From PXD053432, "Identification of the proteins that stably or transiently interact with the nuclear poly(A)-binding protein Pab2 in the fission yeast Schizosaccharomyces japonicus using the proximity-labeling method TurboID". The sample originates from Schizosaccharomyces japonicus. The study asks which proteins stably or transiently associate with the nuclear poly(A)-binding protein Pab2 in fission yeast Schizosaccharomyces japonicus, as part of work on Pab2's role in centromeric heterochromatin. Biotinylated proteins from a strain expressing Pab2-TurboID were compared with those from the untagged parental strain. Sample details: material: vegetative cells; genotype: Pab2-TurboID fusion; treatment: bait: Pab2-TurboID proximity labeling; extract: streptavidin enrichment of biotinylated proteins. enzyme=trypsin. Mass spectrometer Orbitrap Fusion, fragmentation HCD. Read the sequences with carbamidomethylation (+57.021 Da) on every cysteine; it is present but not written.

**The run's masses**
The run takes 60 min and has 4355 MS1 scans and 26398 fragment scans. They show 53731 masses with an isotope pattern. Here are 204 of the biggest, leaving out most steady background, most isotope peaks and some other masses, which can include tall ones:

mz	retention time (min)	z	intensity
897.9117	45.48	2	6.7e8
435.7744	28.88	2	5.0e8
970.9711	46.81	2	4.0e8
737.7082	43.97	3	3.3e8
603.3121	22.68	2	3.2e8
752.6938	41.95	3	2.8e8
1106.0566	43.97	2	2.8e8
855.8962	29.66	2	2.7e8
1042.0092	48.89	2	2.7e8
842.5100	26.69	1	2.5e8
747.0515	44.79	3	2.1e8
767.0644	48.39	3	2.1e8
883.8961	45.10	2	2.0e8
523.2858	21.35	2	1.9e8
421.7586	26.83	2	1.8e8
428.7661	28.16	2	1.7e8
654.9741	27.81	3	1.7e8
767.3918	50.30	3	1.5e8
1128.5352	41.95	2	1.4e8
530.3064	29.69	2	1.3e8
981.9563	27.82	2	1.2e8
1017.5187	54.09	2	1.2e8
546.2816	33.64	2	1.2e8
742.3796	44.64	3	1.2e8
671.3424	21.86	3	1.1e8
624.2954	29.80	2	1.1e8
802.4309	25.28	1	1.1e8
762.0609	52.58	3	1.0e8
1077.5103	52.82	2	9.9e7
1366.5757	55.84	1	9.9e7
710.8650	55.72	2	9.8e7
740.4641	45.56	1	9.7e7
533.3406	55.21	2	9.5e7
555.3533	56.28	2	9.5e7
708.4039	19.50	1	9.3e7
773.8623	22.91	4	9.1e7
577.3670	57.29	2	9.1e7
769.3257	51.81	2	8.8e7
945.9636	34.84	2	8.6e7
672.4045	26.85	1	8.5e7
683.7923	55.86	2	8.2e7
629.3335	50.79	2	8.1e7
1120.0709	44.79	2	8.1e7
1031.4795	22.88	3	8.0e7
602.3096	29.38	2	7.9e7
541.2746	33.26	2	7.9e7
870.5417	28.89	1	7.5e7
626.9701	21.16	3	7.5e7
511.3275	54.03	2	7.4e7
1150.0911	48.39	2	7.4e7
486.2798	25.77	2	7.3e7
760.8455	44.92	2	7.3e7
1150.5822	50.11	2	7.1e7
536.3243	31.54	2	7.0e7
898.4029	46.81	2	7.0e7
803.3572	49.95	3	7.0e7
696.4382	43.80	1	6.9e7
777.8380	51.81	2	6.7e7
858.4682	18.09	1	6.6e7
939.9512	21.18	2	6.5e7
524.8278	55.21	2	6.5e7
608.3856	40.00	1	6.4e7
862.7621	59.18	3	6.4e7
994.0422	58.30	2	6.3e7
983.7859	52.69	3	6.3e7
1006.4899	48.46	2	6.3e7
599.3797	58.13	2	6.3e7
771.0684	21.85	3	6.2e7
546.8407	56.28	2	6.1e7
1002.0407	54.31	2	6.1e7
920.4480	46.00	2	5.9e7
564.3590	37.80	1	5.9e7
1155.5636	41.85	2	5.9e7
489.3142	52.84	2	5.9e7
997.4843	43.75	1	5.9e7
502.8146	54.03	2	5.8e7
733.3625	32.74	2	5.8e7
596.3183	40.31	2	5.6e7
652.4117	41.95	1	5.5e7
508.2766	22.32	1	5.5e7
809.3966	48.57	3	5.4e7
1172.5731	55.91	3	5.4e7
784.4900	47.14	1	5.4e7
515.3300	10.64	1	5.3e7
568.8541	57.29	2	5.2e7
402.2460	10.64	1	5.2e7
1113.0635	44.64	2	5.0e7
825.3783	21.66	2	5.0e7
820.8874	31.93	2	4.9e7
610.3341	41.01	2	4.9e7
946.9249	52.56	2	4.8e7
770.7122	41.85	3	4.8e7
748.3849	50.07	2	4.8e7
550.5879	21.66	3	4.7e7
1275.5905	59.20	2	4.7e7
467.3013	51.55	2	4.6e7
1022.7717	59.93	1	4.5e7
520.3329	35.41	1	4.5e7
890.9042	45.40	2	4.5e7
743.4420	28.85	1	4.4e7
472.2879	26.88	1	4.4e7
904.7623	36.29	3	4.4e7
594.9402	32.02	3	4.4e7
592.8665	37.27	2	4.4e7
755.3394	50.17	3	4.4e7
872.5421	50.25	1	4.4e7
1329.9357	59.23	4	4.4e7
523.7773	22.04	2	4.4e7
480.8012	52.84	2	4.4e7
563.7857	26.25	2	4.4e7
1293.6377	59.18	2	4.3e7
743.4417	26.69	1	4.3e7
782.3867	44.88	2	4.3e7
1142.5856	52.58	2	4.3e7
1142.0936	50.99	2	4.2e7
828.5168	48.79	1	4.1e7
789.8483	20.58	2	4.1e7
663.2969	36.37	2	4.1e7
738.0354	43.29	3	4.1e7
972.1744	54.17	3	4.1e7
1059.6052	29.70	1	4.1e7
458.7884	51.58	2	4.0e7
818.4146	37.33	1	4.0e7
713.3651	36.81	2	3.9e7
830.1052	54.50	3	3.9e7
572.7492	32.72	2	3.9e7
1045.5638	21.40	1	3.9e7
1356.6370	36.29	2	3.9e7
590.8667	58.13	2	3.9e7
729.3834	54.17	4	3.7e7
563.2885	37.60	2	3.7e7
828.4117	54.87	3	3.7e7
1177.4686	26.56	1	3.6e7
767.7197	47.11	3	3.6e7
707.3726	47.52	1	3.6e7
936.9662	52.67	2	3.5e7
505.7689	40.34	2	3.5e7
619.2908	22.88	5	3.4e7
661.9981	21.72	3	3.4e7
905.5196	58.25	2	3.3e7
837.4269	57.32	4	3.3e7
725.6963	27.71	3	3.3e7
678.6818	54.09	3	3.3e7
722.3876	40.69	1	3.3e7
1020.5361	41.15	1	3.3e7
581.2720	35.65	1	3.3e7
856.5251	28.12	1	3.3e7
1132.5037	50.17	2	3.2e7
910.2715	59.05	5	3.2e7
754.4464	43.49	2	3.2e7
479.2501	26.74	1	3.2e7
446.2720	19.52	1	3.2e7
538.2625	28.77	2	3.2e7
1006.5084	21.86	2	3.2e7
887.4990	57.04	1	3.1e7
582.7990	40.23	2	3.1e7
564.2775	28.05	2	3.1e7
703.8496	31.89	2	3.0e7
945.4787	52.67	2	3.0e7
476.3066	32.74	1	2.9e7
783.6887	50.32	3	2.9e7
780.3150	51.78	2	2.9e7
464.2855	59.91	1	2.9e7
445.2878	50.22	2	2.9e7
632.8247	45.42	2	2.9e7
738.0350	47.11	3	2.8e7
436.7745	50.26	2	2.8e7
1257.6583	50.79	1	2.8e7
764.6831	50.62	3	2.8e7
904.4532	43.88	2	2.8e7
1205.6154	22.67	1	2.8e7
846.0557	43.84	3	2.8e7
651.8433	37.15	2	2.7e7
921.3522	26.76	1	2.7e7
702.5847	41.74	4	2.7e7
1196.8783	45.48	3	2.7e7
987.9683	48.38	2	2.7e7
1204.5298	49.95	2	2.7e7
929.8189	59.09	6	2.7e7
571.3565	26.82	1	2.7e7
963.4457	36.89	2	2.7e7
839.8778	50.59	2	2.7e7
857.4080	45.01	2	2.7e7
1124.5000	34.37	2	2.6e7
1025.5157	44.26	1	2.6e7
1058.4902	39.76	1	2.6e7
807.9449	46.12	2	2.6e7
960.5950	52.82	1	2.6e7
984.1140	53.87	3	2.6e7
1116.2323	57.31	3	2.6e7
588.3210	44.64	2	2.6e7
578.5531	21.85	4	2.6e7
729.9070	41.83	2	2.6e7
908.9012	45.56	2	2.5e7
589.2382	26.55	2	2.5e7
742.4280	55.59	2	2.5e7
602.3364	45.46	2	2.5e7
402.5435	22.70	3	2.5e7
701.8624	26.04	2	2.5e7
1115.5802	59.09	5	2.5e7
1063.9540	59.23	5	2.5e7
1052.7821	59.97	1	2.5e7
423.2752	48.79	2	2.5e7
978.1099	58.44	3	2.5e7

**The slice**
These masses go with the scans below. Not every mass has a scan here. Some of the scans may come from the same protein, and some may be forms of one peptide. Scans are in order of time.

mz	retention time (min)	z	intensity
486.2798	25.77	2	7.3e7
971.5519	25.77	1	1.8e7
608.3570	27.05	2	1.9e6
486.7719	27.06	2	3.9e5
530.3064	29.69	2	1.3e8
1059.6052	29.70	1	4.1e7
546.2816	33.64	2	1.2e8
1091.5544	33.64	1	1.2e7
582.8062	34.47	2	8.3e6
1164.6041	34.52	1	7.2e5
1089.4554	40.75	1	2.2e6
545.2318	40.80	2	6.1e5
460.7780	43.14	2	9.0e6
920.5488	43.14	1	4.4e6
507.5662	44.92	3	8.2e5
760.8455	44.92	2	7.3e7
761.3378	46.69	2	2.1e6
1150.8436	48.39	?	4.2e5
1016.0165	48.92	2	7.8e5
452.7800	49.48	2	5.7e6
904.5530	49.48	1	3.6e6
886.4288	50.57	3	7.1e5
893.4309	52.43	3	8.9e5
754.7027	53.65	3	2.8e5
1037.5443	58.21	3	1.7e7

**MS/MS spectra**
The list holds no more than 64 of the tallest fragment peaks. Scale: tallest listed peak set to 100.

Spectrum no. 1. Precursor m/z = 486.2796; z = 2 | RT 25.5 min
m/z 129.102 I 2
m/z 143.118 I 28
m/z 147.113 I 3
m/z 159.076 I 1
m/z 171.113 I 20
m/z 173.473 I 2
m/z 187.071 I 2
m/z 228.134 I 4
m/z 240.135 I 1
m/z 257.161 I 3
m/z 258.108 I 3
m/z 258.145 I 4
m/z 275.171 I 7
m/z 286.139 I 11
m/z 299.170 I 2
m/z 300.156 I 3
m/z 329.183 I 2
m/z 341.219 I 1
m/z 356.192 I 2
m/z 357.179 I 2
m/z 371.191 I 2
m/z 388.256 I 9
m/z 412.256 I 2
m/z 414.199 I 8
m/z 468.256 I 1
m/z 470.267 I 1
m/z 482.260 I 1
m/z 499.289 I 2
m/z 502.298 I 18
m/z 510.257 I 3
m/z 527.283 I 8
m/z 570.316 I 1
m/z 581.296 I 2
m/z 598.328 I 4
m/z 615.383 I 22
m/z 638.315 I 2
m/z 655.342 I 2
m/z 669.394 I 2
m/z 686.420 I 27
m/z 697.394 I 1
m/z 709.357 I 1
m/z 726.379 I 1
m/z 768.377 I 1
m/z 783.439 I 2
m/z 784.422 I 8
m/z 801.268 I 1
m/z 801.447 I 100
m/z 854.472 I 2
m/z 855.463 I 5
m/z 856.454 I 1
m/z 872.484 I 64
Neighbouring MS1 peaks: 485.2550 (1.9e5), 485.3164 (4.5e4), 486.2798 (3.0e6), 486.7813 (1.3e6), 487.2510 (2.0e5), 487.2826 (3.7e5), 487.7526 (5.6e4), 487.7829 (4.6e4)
Labelled peaks: {"129.102": "y1-H2O", "143.118": "a2", "147.113": "y1", "159.076": "internal-AD-CO", "171.113": "b2", "187.071": "internal-AD", "228.134": "internal-LN", "257.161": "y2-H2O", "258.108": "internal-ADA", "258.145": "a3", "275.171": "y2", "286.139": "b3", "299.170": "internal-ALN", "300.156": "internal-DAL", "329.183": "a4", "341.219": "internal-LNL", "356.192": "internal-NLQ", "357.179": "b4", "371.191": "internal-ADAL", "388.256": "y3", "412.256": "internal-ALNL", "414.199": "internal-DALN", "502.298": "y4", "615.383": "y5", "669.394": "y6-NH3", "686.420": "y6", "697.394": "b7", "783.439": "y7-H2O", "784.422": "y7-NH3", "801.447": "y7", "854.472": "y8-H2O", "855.463": "y8-NH3", "872.484": "y8"}
Hits:
* VADALNLQK [99%]
Protein: Reticulon-like protein (rtn1, B6JZ25)

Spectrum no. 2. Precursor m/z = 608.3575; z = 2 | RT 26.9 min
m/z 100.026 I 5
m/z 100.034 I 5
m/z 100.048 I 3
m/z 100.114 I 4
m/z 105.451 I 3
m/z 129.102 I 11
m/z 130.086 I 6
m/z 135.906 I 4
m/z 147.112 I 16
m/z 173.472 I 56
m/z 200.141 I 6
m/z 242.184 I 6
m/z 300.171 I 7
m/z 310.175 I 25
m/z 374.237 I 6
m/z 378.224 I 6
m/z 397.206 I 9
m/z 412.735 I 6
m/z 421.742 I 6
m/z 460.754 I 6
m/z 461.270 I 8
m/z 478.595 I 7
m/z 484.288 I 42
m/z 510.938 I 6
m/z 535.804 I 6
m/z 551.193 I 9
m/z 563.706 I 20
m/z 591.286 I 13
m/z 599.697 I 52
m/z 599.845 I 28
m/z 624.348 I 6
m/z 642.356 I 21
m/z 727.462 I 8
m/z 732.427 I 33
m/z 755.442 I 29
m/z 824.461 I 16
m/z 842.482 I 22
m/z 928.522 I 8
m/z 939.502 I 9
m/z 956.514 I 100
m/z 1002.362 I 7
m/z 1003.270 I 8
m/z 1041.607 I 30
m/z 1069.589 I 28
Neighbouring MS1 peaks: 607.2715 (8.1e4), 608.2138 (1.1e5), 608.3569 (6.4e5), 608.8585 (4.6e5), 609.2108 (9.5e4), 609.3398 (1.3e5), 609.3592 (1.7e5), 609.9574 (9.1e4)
Labelled peaks: {"129.102": "y1-H2O", "130.086": "y1-NH3", "147.112": "y1", "374.237": "y3", "378.224": "b7²⁺", "412.735": "b8-H2O²⁺", "421.742": "b8²⁺", "461.270": "y4", "484.288": "b4", "599.845": "p-NH3²⁺", "624.348": "b6-H2O", "642.356": "b6", "732.427": "y7", "755.442": "b7", "824.461": "b8-H2O", "842.482": "b8", "928.522": "a9", "939.502": "b9-NH3", "956.514": "b9", "1041.607": "y10-H2O", "1069.589": "b10"}
Hits:
* RVIDGTLSNIK [99%]
Protein: Reticulon-like protein (rtn1, B6JZ25)

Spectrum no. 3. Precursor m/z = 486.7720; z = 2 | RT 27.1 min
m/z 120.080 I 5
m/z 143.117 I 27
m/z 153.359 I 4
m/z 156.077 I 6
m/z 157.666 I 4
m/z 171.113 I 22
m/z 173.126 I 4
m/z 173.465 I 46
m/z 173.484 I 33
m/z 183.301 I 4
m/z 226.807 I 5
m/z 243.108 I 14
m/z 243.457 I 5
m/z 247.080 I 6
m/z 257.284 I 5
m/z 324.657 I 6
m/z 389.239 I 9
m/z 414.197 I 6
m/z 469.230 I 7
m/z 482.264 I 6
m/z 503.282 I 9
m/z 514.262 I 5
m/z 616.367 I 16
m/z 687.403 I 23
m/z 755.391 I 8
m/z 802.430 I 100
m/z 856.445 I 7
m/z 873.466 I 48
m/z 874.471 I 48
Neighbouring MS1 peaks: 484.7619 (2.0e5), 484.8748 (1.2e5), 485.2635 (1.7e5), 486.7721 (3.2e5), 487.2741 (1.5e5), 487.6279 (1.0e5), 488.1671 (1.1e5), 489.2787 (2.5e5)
Compared with scan 1, the neutral mass is about 0.98 Da heavier. Recurring here: scan 1's b2. Shifted by that mass: scan 1's y3 to 389.239, y4 to 503.282, y5 to 616.367, y6 to 687.403, y7 to 802.430.
Labelled peaks: {"143.117": "a2", "171.113": "b2", "389.239": "y3", "414.197": "internal-DALN", "503.282": "y4", "616.367": "y5", "687.403": "y6", "802.430": "y7", "856.445": "y8-NH3", "873.466": "y8", "874.471": "y8+i"}
Hits:
* VADALNLQ(deam)K [80%]
* VADALN(deam)LQK [20%]
Protein: Reticulon-like protein (rtn1, B6JZ25)

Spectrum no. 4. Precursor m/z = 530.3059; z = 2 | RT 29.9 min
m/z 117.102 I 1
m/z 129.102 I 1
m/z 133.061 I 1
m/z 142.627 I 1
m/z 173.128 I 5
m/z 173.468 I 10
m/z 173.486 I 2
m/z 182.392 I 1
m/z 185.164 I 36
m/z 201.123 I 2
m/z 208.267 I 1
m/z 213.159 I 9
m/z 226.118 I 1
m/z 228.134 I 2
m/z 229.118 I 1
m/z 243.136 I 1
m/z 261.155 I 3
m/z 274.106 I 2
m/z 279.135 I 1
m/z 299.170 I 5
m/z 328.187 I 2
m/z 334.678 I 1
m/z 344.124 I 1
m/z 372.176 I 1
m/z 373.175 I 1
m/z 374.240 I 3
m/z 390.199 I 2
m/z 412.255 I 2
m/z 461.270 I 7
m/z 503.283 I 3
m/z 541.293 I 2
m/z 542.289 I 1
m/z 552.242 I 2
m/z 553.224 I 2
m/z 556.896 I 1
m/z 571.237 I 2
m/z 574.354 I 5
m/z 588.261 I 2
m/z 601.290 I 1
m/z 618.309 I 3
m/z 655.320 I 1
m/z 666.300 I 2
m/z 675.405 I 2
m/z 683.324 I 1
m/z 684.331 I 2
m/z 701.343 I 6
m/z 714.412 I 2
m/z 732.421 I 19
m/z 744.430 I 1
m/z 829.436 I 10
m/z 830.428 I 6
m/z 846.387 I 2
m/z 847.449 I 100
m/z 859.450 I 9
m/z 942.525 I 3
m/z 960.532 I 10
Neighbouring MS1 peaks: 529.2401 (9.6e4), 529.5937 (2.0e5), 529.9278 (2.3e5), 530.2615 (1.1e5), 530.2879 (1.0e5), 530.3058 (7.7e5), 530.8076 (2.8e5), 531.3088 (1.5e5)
Against scan 2, the neutral mass is about 156.10 Da lighter. Recurring here: scan 2's y3, y4 and y7. Moved by the same mass: scan 2's b4 to 328.187 (b3 here).
Labelled peaks: {"129.102": "y1-H2O", "173.128": "internal-LS-CO", "185.164": "a2", "201.123": "internal-LS", "213.159": "b2", "228.134": "internal-NI", "229.118": "internal-ID", "328.187": "b3", "374.240": "y3", "461.270": "y4", "574.354": "y5", "675.405": "y6", "714.412": "y7-H2O", "732.421": "y7", "829.436": "y8-H2O", "830.428": "y8-NH3", "847.449": "y8", "942.525": "y9-H2O", "960.532": "y9"}
Hits:
* VIDGTLSNIK [99%]
Protein: Reticulon-like protein (rtn1, B6JZ25)

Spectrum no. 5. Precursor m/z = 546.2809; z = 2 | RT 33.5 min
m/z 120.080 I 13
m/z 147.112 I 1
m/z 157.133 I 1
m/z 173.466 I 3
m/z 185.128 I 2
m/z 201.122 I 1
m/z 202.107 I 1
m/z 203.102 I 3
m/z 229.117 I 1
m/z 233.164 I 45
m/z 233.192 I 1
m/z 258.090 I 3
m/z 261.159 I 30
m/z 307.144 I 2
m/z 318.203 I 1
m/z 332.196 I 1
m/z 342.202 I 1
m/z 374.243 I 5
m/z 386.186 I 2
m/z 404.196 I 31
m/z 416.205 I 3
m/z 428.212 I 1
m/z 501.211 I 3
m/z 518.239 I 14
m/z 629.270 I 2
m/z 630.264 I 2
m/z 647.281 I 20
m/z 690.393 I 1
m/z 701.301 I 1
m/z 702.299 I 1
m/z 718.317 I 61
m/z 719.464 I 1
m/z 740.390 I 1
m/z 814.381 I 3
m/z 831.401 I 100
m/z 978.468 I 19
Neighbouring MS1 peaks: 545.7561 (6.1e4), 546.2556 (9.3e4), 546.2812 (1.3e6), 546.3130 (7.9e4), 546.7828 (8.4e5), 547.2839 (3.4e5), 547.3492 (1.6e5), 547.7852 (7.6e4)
Labelled peaks: {"120.080": "Imm-F", "147.112": "y1", "157.133": "internal-LA-CO", "185.128": "internal-LA", "233.164": "a2", "258.090": "internal-PC", "261.159": "b2", "307.144": "y2", "332.196": "internal-FLA", "374.243": "b3", "386.186": "y3-H2O", "404.196": "y3", "416.205": "y7²⁺", "428.212": "internal-LAEN", "501.211": "y4-NH3", "518.239": "y4", "629.270": "y5-H2O", "647.281": "y5", "718.317": "y6", "814.381": "y7-NH3", "831.401": "y7", "978.468": "y8"}
Hits:
* LFLAENPCK [99%]
Protein: Reticulon-like protein (rtn1, B6JZ25)

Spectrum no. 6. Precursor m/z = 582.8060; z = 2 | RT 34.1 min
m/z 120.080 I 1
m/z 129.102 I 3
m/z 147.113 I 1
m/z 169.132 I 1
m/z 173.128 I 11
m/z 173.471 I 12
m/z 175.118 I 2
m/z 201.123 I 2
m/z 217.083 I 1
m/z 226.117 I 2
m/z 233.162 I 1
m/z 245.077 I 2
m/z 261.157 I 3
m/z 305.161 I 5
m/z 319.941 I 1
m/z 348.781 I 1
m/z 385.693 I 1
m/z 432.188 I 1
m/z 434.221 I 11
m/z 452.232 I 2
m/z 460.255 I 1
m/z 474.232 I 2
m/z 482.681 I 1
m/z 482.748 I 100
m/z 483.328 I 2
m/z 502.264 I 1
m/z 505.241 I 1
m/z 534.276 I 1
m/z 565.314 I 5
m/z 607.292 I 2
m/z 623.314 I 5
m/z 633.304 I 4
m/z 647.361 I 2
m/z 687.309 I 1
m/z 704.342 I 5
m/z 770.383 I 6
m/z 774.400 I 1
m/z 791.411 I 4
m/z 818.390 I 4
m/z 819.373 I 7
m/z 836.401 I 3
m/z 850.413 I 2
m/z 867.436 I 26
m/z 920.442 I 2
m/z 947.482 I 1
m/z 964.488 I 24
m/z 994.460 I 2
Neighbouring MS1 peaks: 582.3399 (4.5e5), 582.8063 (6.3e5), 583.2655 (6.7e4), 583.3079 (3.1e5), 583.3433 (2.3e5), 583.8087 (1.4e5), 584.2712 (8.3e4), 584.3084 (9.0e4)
Labelled peaks: {"120.080": "Imm-F", "129.102": "y1-H2O", "147.113": "y1", "173.128": "a2", "201.123": "b2", "261.157": "y2", "385.693": "y6²⁺", "434.221": "y7²⁺", "460.255": "y4", "474.232": "y8-NH3²⁺", "482.748": "y8²⁺", "505.241": "internal-PPFY", "607.292": "internal-PFYQA", "623.314": "y5", "633.304": "internal-PPFYQ", "704.342": "internal-PPFYQA", "770.383": "y6", "850.413": "y7-NH3", "867.436": "y7", "964.488": "y8"}
Hits:
* SLPPFYQANK [99%]
Protein: Reticulon-like protein (rtn1, B6JZ25)

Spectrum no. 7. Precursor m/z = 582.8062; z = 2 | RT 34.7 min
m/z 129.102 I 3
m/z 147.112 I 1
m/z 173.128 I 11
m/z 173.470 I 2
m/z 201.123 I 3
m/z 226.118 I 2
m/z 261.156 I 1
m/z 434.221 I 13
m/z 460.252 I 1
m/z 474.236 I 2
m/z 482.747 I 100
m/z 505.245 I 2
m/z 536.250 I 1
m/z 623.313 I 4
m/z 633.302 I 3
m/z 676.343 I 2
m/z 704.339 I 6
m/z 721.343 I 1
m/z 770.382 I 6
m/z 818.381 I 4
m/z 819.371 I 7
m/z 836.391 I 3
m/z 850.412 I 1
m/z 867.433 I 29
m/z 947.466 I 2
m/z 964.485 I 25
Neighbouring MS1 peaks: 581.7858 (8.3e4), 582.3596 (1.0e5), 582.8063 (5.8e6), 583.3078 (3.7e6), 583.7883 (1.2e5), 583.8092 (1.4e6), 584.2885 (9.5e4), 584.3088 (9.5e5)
Same precursor as scan 6. The peaks in common include that scan's y2, y4, y5, y6, y7, y7²⁺, y8 and y8²⁺.
Labelled peaks: {"129.102": "y1-H2O", "147.112": "y1", "173.128": "a2", "201.123": "b2", "261.156": "y2", "434.221": "y7²⁺", "460.252": "y4", "474.236": "y8-NH3²⁺", "482.747": "y8²⁺", "505.245": "internal-PPFY", "536.250": "internal-PFYQ", "623.313": "y5", "633.302": "internal-PPFYQ", "704.339": "internal-PPFYQA", "770.382": "y6", "850.412": "y7-NH3", "867.433": "y7", "947.466": "y8-NH3", "964.485": "y8"}
Hits:
* SLPPFYQANK [99%]
Protein: Reticulon-like protein (rtn1, B6JZ25)

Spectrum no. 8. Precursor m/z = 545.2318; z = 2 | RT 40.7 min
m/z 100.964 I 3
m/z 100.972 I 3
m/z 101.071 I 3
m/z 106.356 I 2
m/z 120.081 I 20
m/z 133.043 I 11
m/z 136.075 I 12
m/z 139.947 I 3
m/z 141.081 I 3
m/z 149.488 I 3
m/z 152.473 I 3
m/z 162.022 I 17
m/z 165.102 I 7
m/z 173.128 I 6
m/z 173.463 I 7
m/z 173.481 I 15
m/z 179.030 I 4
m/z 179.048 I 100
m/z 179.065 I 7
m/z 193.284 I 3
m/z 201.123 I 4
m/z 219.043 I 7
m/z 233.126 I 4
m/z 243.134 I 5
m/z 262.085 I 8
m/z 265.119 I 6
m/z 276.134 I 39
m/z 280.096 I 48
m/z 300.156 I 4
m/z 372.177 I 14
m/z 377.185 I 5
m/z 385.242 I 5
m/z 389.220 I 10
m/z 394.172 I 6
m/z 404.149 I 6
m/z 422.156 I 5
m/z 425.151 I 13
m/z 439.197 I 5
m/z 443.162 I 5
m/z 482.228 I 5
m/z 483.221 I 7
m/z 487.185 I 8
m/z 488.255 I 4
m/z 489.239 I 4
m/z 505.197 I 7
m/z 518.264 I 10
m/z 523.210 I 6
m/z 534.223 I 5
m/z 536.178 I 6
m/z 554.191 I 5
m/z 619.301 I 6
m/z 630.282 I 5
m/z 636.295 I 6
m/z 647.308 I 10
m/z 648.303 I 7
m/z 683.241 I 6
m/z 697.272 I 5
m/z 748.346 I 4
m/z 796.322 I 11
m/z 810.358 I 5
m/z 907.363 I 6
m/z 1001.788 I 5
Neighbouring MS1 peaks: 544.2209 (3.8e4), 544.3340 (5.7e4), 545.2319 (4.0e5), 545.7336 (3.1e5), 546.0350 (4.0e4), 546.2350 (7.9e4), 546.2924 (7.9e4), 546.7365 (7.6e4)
Labelled peaks: {"101.071": "Imm-Q", "120.081": "Imm-F", "133.043": "Imm-C(cam)", "136.075": "Imm-Y", "179.048": "y1", "243.134": "internal-IE", "262.085": "y2-H2O", "265.119": "internal-YT", "276.134": "b2", "280.096": "y2", "372.177": "internal-IEE", "389.220": "b3", "404.149": "internal-EEY-H2O", "422.156": "internal-EEY", "425.151": "y3-H2O", "443.162": "y3", "518.264": "b4", "554.191": "y4-H2O", "630.282": "b5-NH3", "647.308": "b5", "683.241": "y5-H2O", "796.322": "y6-H2O", "810.358": "b6"}
Hits:
* FQIEEYTC [99%]
Protein: Reticulon-like protein (rtn1, B6JZ25)

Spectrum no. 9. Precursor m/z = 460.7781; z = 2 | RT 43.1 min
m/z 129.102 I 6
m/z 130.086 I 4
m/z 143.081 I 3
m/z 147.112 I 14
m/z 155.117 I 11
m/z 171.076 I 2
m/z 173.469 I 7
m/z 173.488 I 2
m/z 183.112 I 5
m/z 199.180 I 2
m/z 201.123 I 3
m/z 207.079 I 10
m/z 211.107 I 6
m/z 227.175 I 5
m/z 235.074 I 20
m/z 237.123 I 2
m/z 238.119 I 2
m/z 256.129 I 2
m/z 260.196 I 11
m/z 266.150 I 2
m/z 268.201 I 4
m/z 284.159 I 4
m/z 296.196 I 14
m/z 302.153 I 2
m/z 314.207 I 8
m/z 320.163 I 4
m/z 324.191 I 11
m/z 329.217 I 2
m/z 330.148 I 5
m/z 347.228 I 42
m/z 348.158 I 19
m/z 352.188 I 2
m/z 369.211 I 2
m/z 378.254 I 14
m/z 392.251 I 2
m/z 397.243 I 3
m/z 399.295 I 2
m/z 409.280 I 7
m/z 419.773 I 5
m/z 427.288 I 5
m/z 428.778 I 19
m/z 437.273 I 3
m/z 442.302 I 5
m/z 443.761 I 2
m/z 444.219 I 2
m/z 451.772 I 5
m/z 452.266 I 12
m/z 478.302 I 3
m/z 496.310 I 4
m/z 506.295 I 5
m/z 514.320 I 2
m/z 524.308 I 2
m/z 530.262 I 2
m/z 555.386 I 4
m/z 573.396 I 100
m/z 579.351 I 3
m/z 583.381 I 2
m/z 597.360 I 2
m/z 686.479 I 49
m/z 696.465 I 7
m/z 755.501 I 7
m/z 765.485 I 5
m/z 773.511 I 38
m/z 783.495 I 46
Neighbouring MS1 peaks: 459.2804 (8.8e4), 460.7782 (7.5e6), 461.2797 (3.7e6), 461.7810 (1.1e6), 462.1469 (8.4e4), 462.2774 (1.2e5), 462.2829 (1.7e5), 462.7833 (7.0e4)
Labelled peaks: {"129.102": "y1-H2O", "130.086": "y1-NH3", "147.112": "y1", "171.076": "b2-CH4SO", "183.112": "internal-SL-H2O", "199.180": "internal-LL-CO", "201.123": "internal-SL", "207.079": "a2", "227.175": "internal-LL", "235.074": "b2", "260.196": "y2", "284.159": "b3-CH4SO", "296.196": "internal-SLL-H2O", "314.207": "internal-SLL", "320.163": "a3", "329.217": "y3-H2O", "330.148": "b3-H2O", "347.228": "y3", "348.158": "b3", "378.254": "y7-H2O²⁺", "397.243": "b4-CH4SO", "427.288": "internal-SLLL", "428.778": "p-CH4SO²⁺", "442.302": "y4-H2O", "451.772": "p-H2O²⁺", "452.266": "p-NH3²⁺", "555.386": "y5-H2O", "573.396": "y5", "597.360": "b6-CH4SO", "686.479": "y6", "755.501": "y7-H2O", "773.511": "y7"}
Hits:
* M(ox)SLLLSLK [99%]
Protein: Reticulon-like protein (rtn1, B6JZ25)

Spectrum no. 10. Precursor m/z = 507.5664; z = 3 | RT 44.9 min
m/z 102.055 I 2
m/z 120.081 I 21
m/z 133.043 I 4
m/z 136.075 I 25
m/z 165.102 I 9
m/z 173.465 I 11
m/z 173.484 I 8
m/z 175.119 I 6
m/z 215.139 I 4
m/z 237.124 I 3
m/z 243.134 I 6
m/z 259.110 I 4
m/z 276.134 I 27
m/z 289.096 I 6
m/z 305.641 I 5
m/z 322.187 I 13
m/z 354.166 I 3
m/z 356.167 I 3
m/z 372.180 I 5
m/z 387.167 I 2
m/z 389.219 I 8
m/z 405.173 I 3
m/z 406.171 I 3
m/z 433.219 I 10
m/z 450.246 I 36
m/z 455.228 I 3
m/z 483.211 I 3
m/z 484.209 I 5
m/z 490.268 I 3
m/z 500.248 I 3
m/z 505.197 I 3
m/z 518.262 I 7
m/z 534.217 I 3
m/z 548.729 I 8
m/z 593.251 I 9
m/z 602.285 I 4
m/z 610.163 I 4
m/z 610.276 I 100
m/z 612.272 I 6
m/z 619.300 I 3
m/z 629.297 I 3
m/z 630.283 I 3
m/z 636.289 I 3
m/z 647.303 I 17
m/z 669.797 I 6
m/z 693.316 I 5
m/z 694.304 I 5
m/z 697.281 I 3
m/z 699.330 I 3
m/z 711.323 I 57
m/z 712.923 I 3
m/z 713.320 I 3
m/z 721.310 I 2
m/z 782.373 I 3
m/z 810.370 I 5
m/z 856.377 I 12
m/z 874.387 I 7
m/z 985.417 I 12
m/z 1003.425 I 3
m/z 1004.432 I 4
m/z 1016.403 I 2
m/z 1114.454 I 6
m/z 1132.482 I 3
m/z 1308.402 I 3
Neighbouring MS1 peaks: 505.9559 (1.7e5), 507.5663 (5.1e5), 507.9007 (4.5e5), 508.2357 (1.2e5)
Against scan 8, the neutral mass is about 431.23 Da heavier. The peaks in common include scan 8's b2, b3, b4, b5 and b6. Moved by the same mass: that scan's y1 to 610.276 (y4 here), y2 to 711.323 (y5 here), y3 to 874.387 (y6 here).
Labelled peaks: {"102.055": "Imm-E", "120.081": "Imm-F", "133.043": "Imm-C(cam)", "136.075": "Imm-Y", "175.119": "y1", "215.139": "internal-IE-CO", "243.134": "internal-IE", "259.110": "b2-NH3", "276.134": "b2", "289.096": "internal-CQ", "305.641": "y4²⁺", "322.187": "y2", "356.167": "y5²⁺", "389.219": "b3", "433.219": "y3-NH3", "450.246": "y3", "490.268": "a4", "500.248": "b4-H2O", "518.262": "b4", "593.251": "y4-NH3", "610.276": "y4", "629.297": "b5-H2O", "630.283": "b5-NH3", "647.303": "b5", "693.316": "y5-H2O", "694.304": "y5-NH3", "711.323": "y5", "782.373": "a6", "810.370": "b6", "856.377": "y6-H2O", "874.387": "y6", "985.417": "y7-H2O", "1003.425": "y7", "1114.454": "y8-H2O", "1132.482": "y8"}
Hits:
* FQIEEYTCQFR [99%]
Protein: Reticulon-like protein (rtn1, B6JZ25)

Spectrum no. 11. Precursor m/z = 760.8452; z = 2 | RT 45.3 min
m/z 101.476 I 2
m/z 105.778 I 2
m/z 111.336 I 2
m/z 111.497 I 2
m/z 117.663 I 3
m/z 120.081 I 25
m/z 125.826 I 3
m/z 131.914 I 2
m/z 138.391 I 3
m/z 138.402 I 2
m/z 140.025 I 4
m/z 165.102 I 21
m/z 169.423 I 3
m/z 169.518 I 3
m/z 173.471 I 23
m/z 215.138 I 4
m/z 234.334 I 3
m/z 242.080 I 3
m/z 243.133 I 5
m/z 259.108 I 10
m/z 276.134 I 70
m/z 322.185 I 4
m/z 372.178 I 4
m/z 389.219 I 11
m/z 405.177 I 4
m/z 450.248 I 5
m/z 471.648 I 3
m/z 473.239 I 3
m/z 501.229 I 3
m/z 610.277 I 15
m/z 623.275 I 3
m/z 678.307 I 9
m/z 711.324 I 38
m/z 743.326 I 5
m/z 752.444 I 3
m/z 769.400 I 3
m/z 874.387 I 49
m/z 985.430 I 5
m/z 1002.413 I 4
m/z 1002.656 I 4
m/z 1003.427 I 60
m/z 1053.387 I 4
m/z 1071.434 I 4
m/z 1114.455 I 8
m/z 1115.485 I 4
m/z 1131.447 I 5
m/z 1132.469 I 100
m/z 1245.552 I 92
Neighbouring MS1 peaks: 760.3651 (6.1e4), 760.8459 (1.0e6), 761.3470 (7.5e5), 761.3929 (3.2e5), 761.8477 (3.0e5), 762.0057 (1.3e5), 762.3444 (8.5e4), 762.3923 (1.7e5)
The same neutral mass as scan 10, at another charge and at about the same time. The peaks in common include scan 10's b3, y2, y3, y4, y5, y6, y7 and y8.
Labelled peaks: {"120.081": "Imm-F", "215.138": "internal-IE-CO", "243.133": "internal-IE", "259.108": "b2-NH3", "276.134": "b2", "322.185": "y2", "372.178": "internal-IEE", "389.219": "b3", "450.248": "y3", "501.229": "b4-NH3", "610.277": "y4", "623.275": "y9²⁺", "678.307": "y10-H2O²⁺", "711.324": "y5", "874.387": "y6", "985.430": "y7-H2O", "1003.427": "y7", "1071.434": "b8", "1114.455": "y8-H2O", "1132.469": "y8", "1245.552": "y9"}
Hits:
* FQIEEYTCQFR [99%]
Protein: Reticulon-like protein (rtn1, B6JZ25)

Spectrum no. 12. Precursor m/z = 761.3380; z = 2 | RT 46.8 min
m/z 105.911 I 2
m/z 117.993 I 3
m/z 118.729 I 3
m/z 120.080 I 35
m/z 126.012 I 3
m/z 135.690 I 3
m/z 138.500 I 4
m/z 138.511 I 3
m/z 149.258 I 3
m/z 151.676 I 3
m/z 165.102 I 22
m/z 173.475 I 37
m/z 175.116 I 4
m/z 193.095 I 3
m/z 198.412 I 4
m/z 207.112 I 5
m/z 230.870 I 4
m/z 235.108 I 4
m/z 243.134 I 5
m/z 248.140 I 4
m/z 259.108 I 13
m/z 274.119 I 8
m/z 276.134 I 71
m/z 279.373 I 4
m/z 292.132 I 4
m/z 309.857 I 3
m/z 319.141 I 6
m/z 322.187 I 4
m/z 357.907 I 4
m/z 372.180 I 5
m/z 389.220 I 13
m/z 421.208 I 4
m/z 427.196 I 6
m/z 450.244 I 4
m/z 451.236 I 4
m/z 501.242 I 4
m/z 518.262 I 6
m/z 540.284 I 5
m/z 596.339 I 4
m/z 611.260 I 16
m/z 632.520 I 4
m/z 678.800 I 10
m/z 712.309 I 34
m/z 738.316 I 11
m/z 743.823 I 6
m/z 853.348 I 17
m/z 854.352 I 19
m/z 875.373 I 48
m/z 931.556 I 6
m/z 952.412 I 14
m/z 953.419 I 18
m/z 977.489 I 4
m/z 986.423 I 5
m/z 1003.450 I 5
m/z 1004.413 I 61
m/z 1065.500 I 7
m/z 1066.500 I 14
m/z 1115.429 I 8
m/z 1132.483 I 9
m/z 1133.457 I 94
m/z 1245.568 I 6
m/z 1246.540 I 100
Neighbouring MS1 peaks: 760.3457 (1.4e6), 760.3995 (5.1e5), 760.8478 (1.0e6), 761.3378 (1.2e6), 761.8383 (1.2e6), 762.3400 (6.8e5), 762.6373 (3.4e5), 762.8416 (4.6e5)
Compared with scan 10, this peptide measures about 0.98 Da heavier. Recurring here: scan 10's b2, b3, b4 and y2. Shifted by that mass: scan 10's y4 to 611.260, y5 to 712.309, y6 to 875.373, y7 to 1004.413, y8 to 1133.457.
Labelled peaks: {"120.080": "Imm-F", "243.134": "internal-IE", "248.140": "a2", "259.108": "b2-NH3", "276.134": "b2", "322.187": "y2", "389.220": "b3", "518.262": "b4", "611.260": "y4", "678.800": "y10-H2O²⁺", "712.309": "y5", "875.373": "y6", "1004.413": "y7", "1133.457": "y8", "1246.540": "y9"}
Hits:
* FQIEEYTCQ(deam)FR [99%]
Protein: Reticulon-like protein (rtn1, B6JZ25)

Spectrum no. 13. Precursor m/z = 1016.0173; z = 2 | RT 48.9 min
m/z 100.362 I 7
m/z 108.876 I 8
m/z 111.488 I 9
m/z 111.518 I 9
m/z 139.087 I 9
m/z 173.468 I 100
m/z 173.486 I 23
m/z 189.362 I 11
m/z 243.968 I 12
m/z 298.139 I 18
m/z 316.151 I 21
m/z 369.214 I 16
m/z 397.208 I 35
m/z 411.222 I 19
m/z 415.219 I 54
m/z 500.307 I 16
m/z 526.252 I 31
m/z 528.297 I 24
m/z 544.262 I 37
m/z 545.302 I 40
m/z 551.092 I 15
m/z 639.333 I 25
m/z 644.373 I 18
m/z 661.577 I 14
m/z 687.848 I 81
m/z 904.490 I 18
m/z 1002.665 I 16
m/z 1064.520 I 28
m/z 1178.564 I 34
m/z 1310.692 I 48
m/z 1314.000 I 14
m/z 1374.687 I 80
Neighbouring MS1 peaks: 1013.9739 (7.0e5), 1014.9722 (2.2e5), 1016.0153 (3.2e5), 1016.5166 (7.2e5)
Labelled peaks: {"298.139": "b3-H2O", "316.151": "b3", "397.208": "b4-H2O", "415.219": "b4", "500.307": "a5", "528.297": "b5", "545.302": "y4", "644.373": "y5", "687.848": "y11²⁺", "904.490": "y7", "1064.520": "y8", "1178.564": "y9", "1310.692": "y11-CH4SO", "1374.687": "y11"}
Hits:
* LDSVIEPVNCM(ox)LVELQR [99%]
Protein: Reticulon-like protein (rtn1, B6JZ25)

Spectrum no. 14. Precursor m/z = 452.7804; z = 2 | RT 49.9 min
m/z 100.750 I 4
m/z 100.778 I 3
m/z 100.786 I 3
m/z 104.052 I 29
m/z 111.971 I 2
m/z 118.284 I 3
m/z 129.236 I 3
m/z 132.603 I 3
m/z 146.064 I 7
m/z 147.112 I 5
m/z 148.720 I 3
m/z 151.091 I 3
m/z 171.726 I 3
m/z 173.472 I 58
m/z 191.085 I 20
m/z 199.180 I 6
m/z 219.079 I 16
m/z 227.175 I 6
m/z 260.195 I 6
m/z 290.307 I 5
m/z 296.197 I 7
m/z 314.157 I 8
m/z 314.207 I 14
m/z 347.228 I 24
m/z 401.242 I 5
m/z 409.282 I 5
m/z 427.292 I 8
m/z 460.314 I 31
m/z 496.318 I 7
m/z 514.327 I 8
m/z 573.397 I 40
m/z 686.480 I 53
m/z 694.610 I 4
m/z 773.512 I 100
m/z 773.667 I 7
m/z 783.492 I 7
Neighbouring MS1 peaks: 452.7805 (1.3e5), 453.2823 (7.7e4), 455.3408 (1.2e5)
Against scan 9, the neutral mass is about 16.00 Da lighter. The peaks in common include scan 9's y1, y2, y3, y5, y6 and y7. Shifted by that mass: scan 9's b2 to 219.079.
Labelled peaks: {"104.052": "Imm-M", "147.112": "y1", "191.085": "a2", "199.180": "internal-LL-CO", "219.079": "b2", "227.175": "internal-LL", "260.195": "y2", "296.197": "internal-SLL-H2O", "314.207": "internal-SLL", "347.228": "y3", "427.292": "internal-SLLL", "460.314": "y4", "573.397": "y5", "686.480": "y6", "773.512": "y7"}
Hits:
* MSLLLSLK [99%]
Protein: Reticulon-like protein (rtn1, B6JZ25)

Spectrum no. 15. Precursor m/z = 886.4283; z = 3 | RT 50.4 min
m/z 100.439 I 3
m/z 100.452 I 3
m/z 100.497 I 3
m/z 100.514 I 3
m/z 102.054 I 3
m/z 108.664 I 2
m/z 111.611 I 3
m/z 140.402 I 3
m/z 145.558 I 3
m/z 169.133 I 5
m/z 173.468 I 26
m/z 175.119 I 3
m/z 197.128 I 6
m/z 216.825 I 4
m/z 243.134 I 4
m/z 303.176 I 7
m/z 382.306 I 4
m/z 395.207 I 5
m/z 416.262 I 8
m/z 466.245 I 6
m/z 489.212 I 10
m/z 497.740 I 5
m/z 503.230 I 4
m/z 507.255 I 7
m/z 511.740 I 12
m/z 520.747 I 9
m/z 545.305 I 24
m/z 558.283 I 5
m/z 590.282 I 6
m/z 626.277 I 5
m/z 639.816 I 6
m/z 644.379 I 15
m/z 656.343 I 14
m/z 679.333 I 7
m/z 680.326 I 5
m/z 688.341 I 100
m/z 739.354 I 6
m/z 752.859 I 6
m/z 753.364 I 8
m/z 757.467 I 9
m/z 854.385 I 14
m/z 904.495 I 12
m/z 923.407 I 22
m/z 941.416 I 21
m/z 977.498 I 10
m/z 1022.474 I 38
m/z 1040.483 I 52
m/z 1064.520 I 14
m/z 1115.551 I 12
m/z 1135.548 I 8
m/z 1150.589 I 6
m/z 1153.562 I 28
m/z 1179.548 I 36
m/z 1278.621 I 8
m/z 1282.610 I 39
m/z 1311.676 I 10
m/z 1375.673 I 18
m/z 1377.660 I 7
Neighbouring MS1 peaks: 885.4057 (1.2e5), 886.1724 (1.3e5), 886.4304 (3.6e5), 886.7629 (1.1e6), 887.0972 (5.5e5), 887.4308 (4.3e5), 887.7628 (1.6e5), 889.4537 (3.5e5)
Relative to scan 13, this peptide measures about 626.24 Da heavier. Shared peaks include scan 13's y4, y5, y7 and y8.
Labelled peaks: {"102.054": "Imm-E", "169.133": "internal-PV-CO", "175.119": "y1", "197.128": "internal-PV", "243.134": "internal-IE", "303.176": "y2", "395.207": "b4", "416.262": "y3", "466.245": "b5", "511.740": "b10-H2O²⁺", "520.747": "b10²⁺", "545.305": "y4", "558.283": "y9-CH4SO²⁺", "590.282": "y9²⁺", "626.277": "b6", "639.816": "y10²⁺", "644.379": "y5", "656.343": "y11-CH4SO²⁺", "679.333": "y11-H2O²⁺", "688.341": "y11²⁺", "739.354": "b7", "752.859": "y12²⁺", "753.364": "y12²⁺+i", "757.467": "y6", "854.385": "b8", "904.495": "y7", "923.407": "b9-H2O", "941.416": "b9", "1022.474": "b10-H2O", "1040.483": "b10", "1064.520": "y8", "1115.551": "y9-CH4SO", "1135.548": "b11-H2O", "1153.562": "b11", "1179.548": "y9", "1278.621": "y10", "1282.610": "b12", "1311.676": "y11-CH4SO", "1375.673": "y11"}
Hits:
* GSIHACLDSVIEPVN(deam)CM(ox)LVELQR [99%]
Protein: Reticulon-like protein (rtn1, B6JZ25)

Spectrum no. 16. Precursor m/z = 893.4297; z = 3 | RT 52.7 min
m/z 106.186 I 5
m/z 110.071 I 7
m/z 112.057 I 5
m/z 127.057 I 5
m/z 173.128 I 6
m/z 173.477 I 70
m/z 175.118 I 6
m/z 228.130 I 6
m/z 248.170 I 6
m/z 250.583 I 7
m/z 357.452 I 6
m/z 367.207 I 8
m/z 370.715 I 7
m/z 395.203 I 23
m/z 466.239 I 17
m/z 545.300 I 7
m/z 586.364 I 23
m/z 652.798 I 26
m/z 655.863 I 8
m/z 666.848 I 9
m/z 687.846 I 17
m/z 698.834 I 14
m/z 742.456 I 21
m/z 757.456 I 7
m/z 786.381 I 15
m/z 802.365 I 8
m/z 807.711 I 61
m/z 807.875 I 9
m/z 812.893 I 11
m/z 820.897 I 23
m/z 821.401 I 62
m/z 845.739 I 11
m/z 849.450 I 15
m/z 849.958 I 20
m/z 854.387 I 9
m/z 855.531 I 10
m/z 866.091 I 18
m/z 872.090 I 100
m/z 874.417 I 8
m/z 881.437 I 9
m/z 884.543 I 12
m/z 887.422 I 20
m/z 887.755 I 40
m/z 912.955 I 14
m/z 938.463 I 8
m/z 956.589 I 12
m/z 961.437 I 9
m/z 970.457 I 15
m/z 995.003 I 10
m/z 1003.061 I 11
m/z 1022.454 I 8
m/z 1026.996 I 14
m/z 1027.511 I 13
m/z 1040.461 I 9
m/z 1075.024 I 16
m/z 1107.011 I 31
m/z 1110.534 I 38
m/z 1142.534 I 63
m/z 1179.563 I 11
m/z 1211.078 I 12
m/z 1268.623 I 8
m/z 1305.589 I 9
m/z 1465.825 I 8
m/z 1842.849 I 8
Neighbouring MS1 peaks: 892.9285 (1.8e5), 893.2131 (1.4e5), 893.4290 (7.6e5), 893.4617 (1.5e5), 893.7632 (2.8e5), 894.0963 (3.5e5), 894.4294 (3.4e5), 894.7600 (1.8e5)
Compared with scan 15, the neutral mass is about 21.00 Da heavier. Recurring here: scan 15's b4, b5, b8, y1, y4 and y6.
Labelled peaks: {"110.071": "Imm-H", "175.118": "y1", "367.207": "a4", "370.715": "y6-NH3²⁺", "395.203": "b4", "466.239": "b5", "545.300": "y4", "652.798": "b12²⁺", "687.846": "y11²⁺", "757.456": "y6", "807.711": "y20³⁺", "807.875": "b15²⁺", "854.387": "b8", "872.090": "p-CH4SO³⁺", "874.417": "y22³⁺", "887.422": "p-H2O³⁺", "887.755": "p-NH3³⁺", "912.955": "y15²⁺", "938.463": "y16-CH4SO²⁺", "970.457": "y16²⁺", "995.003": "y17-CH4SO²⁺", "1022.454": "b10-H2O", "1026.996": "y17²⁺", "1075.024": "y18-CH4SO²⁺", "1107.011": "y18²⁺", "1110.534": "y19-CH4SO²⁺", "1142.534": "y19²⁺", "1179.563": "b21-H2O²⁺", "1211.078": "y20²⁺"}
Hits:
* GSIHACLDSVIEPVNCM(ox)LVELQR, carrying a sodium ion in place of a proton (+21.982 Da) at an undetermined site [90%]
Protein: Reticulon-like protein (rtn1, B6JZ25)

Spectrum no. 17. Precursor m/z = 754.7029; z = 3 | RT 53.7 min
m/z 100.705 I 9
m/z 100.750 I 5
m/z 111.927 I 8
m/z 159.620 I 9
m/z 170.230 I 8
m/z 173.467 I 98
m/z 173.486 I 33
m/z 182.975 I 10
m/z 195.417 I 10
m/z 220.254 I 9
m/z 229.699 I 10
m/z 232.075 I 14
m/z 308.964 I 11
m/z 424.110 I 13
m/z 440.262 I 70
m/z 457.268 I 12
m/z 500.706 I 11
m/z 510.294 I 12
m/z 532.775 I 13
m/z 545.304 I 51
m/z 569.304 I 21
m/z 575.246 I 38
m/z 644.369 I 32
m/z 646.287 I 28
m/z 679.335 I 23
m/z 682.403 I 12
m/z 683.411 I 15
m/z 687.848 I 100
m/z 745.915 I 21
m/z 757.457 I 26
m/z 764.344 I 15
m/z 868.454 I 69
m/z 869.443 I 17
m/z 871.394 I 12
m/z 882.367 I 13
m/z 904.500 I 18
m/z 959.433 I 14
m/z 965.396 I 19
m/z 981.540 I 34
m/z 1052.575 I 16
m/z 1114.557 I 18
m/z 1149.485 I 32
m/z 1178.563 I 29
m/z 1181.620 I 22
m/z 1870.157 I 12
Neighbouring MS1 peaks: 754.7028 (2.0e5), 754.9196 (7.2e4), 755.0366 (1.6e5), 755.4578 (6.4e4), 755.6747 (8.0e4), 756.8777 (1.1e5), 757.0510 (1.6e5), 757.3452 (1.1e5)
Compared with scan 13, the neutral mass is about 231.07 Da heavier. Recurring here: scan 13's y4, y5, y7, y9 and y11²⁺. Shifted by that mass: scan 13's b4 to 646.287 (b6 here).
Labelled peaks: {"232.075": "b2", "545.304": "y4", "644.369": "y5", "646.287": "b6", "679.335": "y11-NH3²⁺", "687.848": "y11²⁺", "757.457": "y6", "904.500": "y7", "1178.563": "y9"}
Hits:
* ACLDSVIEPVNCM(ox)LVELQR [99%]
Protein: Reticulon-like protein (rtn1, B6JZ25)

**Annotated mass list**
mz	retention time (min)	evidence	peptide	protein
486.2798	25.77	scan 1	VADALNLQK	rtn1
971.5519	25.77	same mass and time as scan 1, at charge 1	VADALNLQK	rtn1
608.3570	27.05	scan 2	RVIDGTLSNIK	rtn1
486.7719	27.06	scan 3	VADALNLQ(deam)K (site uncertain)	rtn1
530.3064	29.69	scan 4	VIDGTLSNIK	rtn1
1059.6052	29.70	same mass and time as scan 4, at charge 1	VIDGTLSNIK	rtn1
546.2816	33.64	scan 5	LFLAENPCK	rtn1
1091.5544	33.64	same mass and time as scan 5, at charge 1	LFLAENPCK	rtn1
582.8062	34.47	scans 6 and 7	SLPPFYQANK	rtn1
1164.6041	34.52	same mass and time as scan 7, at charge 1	SLPPFYQANK	rtn1
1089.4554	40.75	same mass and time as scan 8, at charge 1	FQIEEYTC	rtn1
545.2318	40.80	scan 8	FQIEEYTC	rtn1
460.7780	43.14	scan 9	M(ox)SLLLSLK	rtn1
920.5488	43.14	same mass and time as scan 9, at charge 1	M(ox)SLLLSLK	rtn1
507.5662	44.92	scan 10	FQIEEYTCQFR	rtn1
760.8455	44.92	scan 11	FQIEEYTCQFR	rtn1
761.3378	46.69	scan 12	FQIEEYTCQ(deam)FR	rtn1
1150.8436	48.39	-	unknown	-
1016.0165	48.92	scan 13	LDSVIEPVNCM(ox)LVELQR	rtn1
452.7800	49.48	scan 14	MSLLLSLK	rtn1
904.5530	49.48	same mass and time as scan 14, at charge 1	MSLLLSLK	rtn1
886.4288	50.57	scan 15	GSIHACLDSVIEPVN(deam)CM(ox)LVELQR	rtn1
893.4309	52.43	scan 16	GSIHACLDSVIEPVNCM(ox)LVELQR and a sodium ion in place of a proton (+21.982 Da), position not fixed by the fragments	rtn1
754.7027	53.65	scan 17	ACLDSVIEPVNCM(ox)LVELQR	rtn1
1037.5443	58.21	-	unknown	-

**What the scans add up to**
- Scans 1, 2, 3, 4, 5, 6, 7, 8, 9, 10, 11, 12, 13, 14, 15, 16 and 17: 11 peptides of Reticulon-like protein (rtn1, B6JZ25). These scans cover residues 305-336, 350-357, 369-400 and 414-422 of its 425 residues.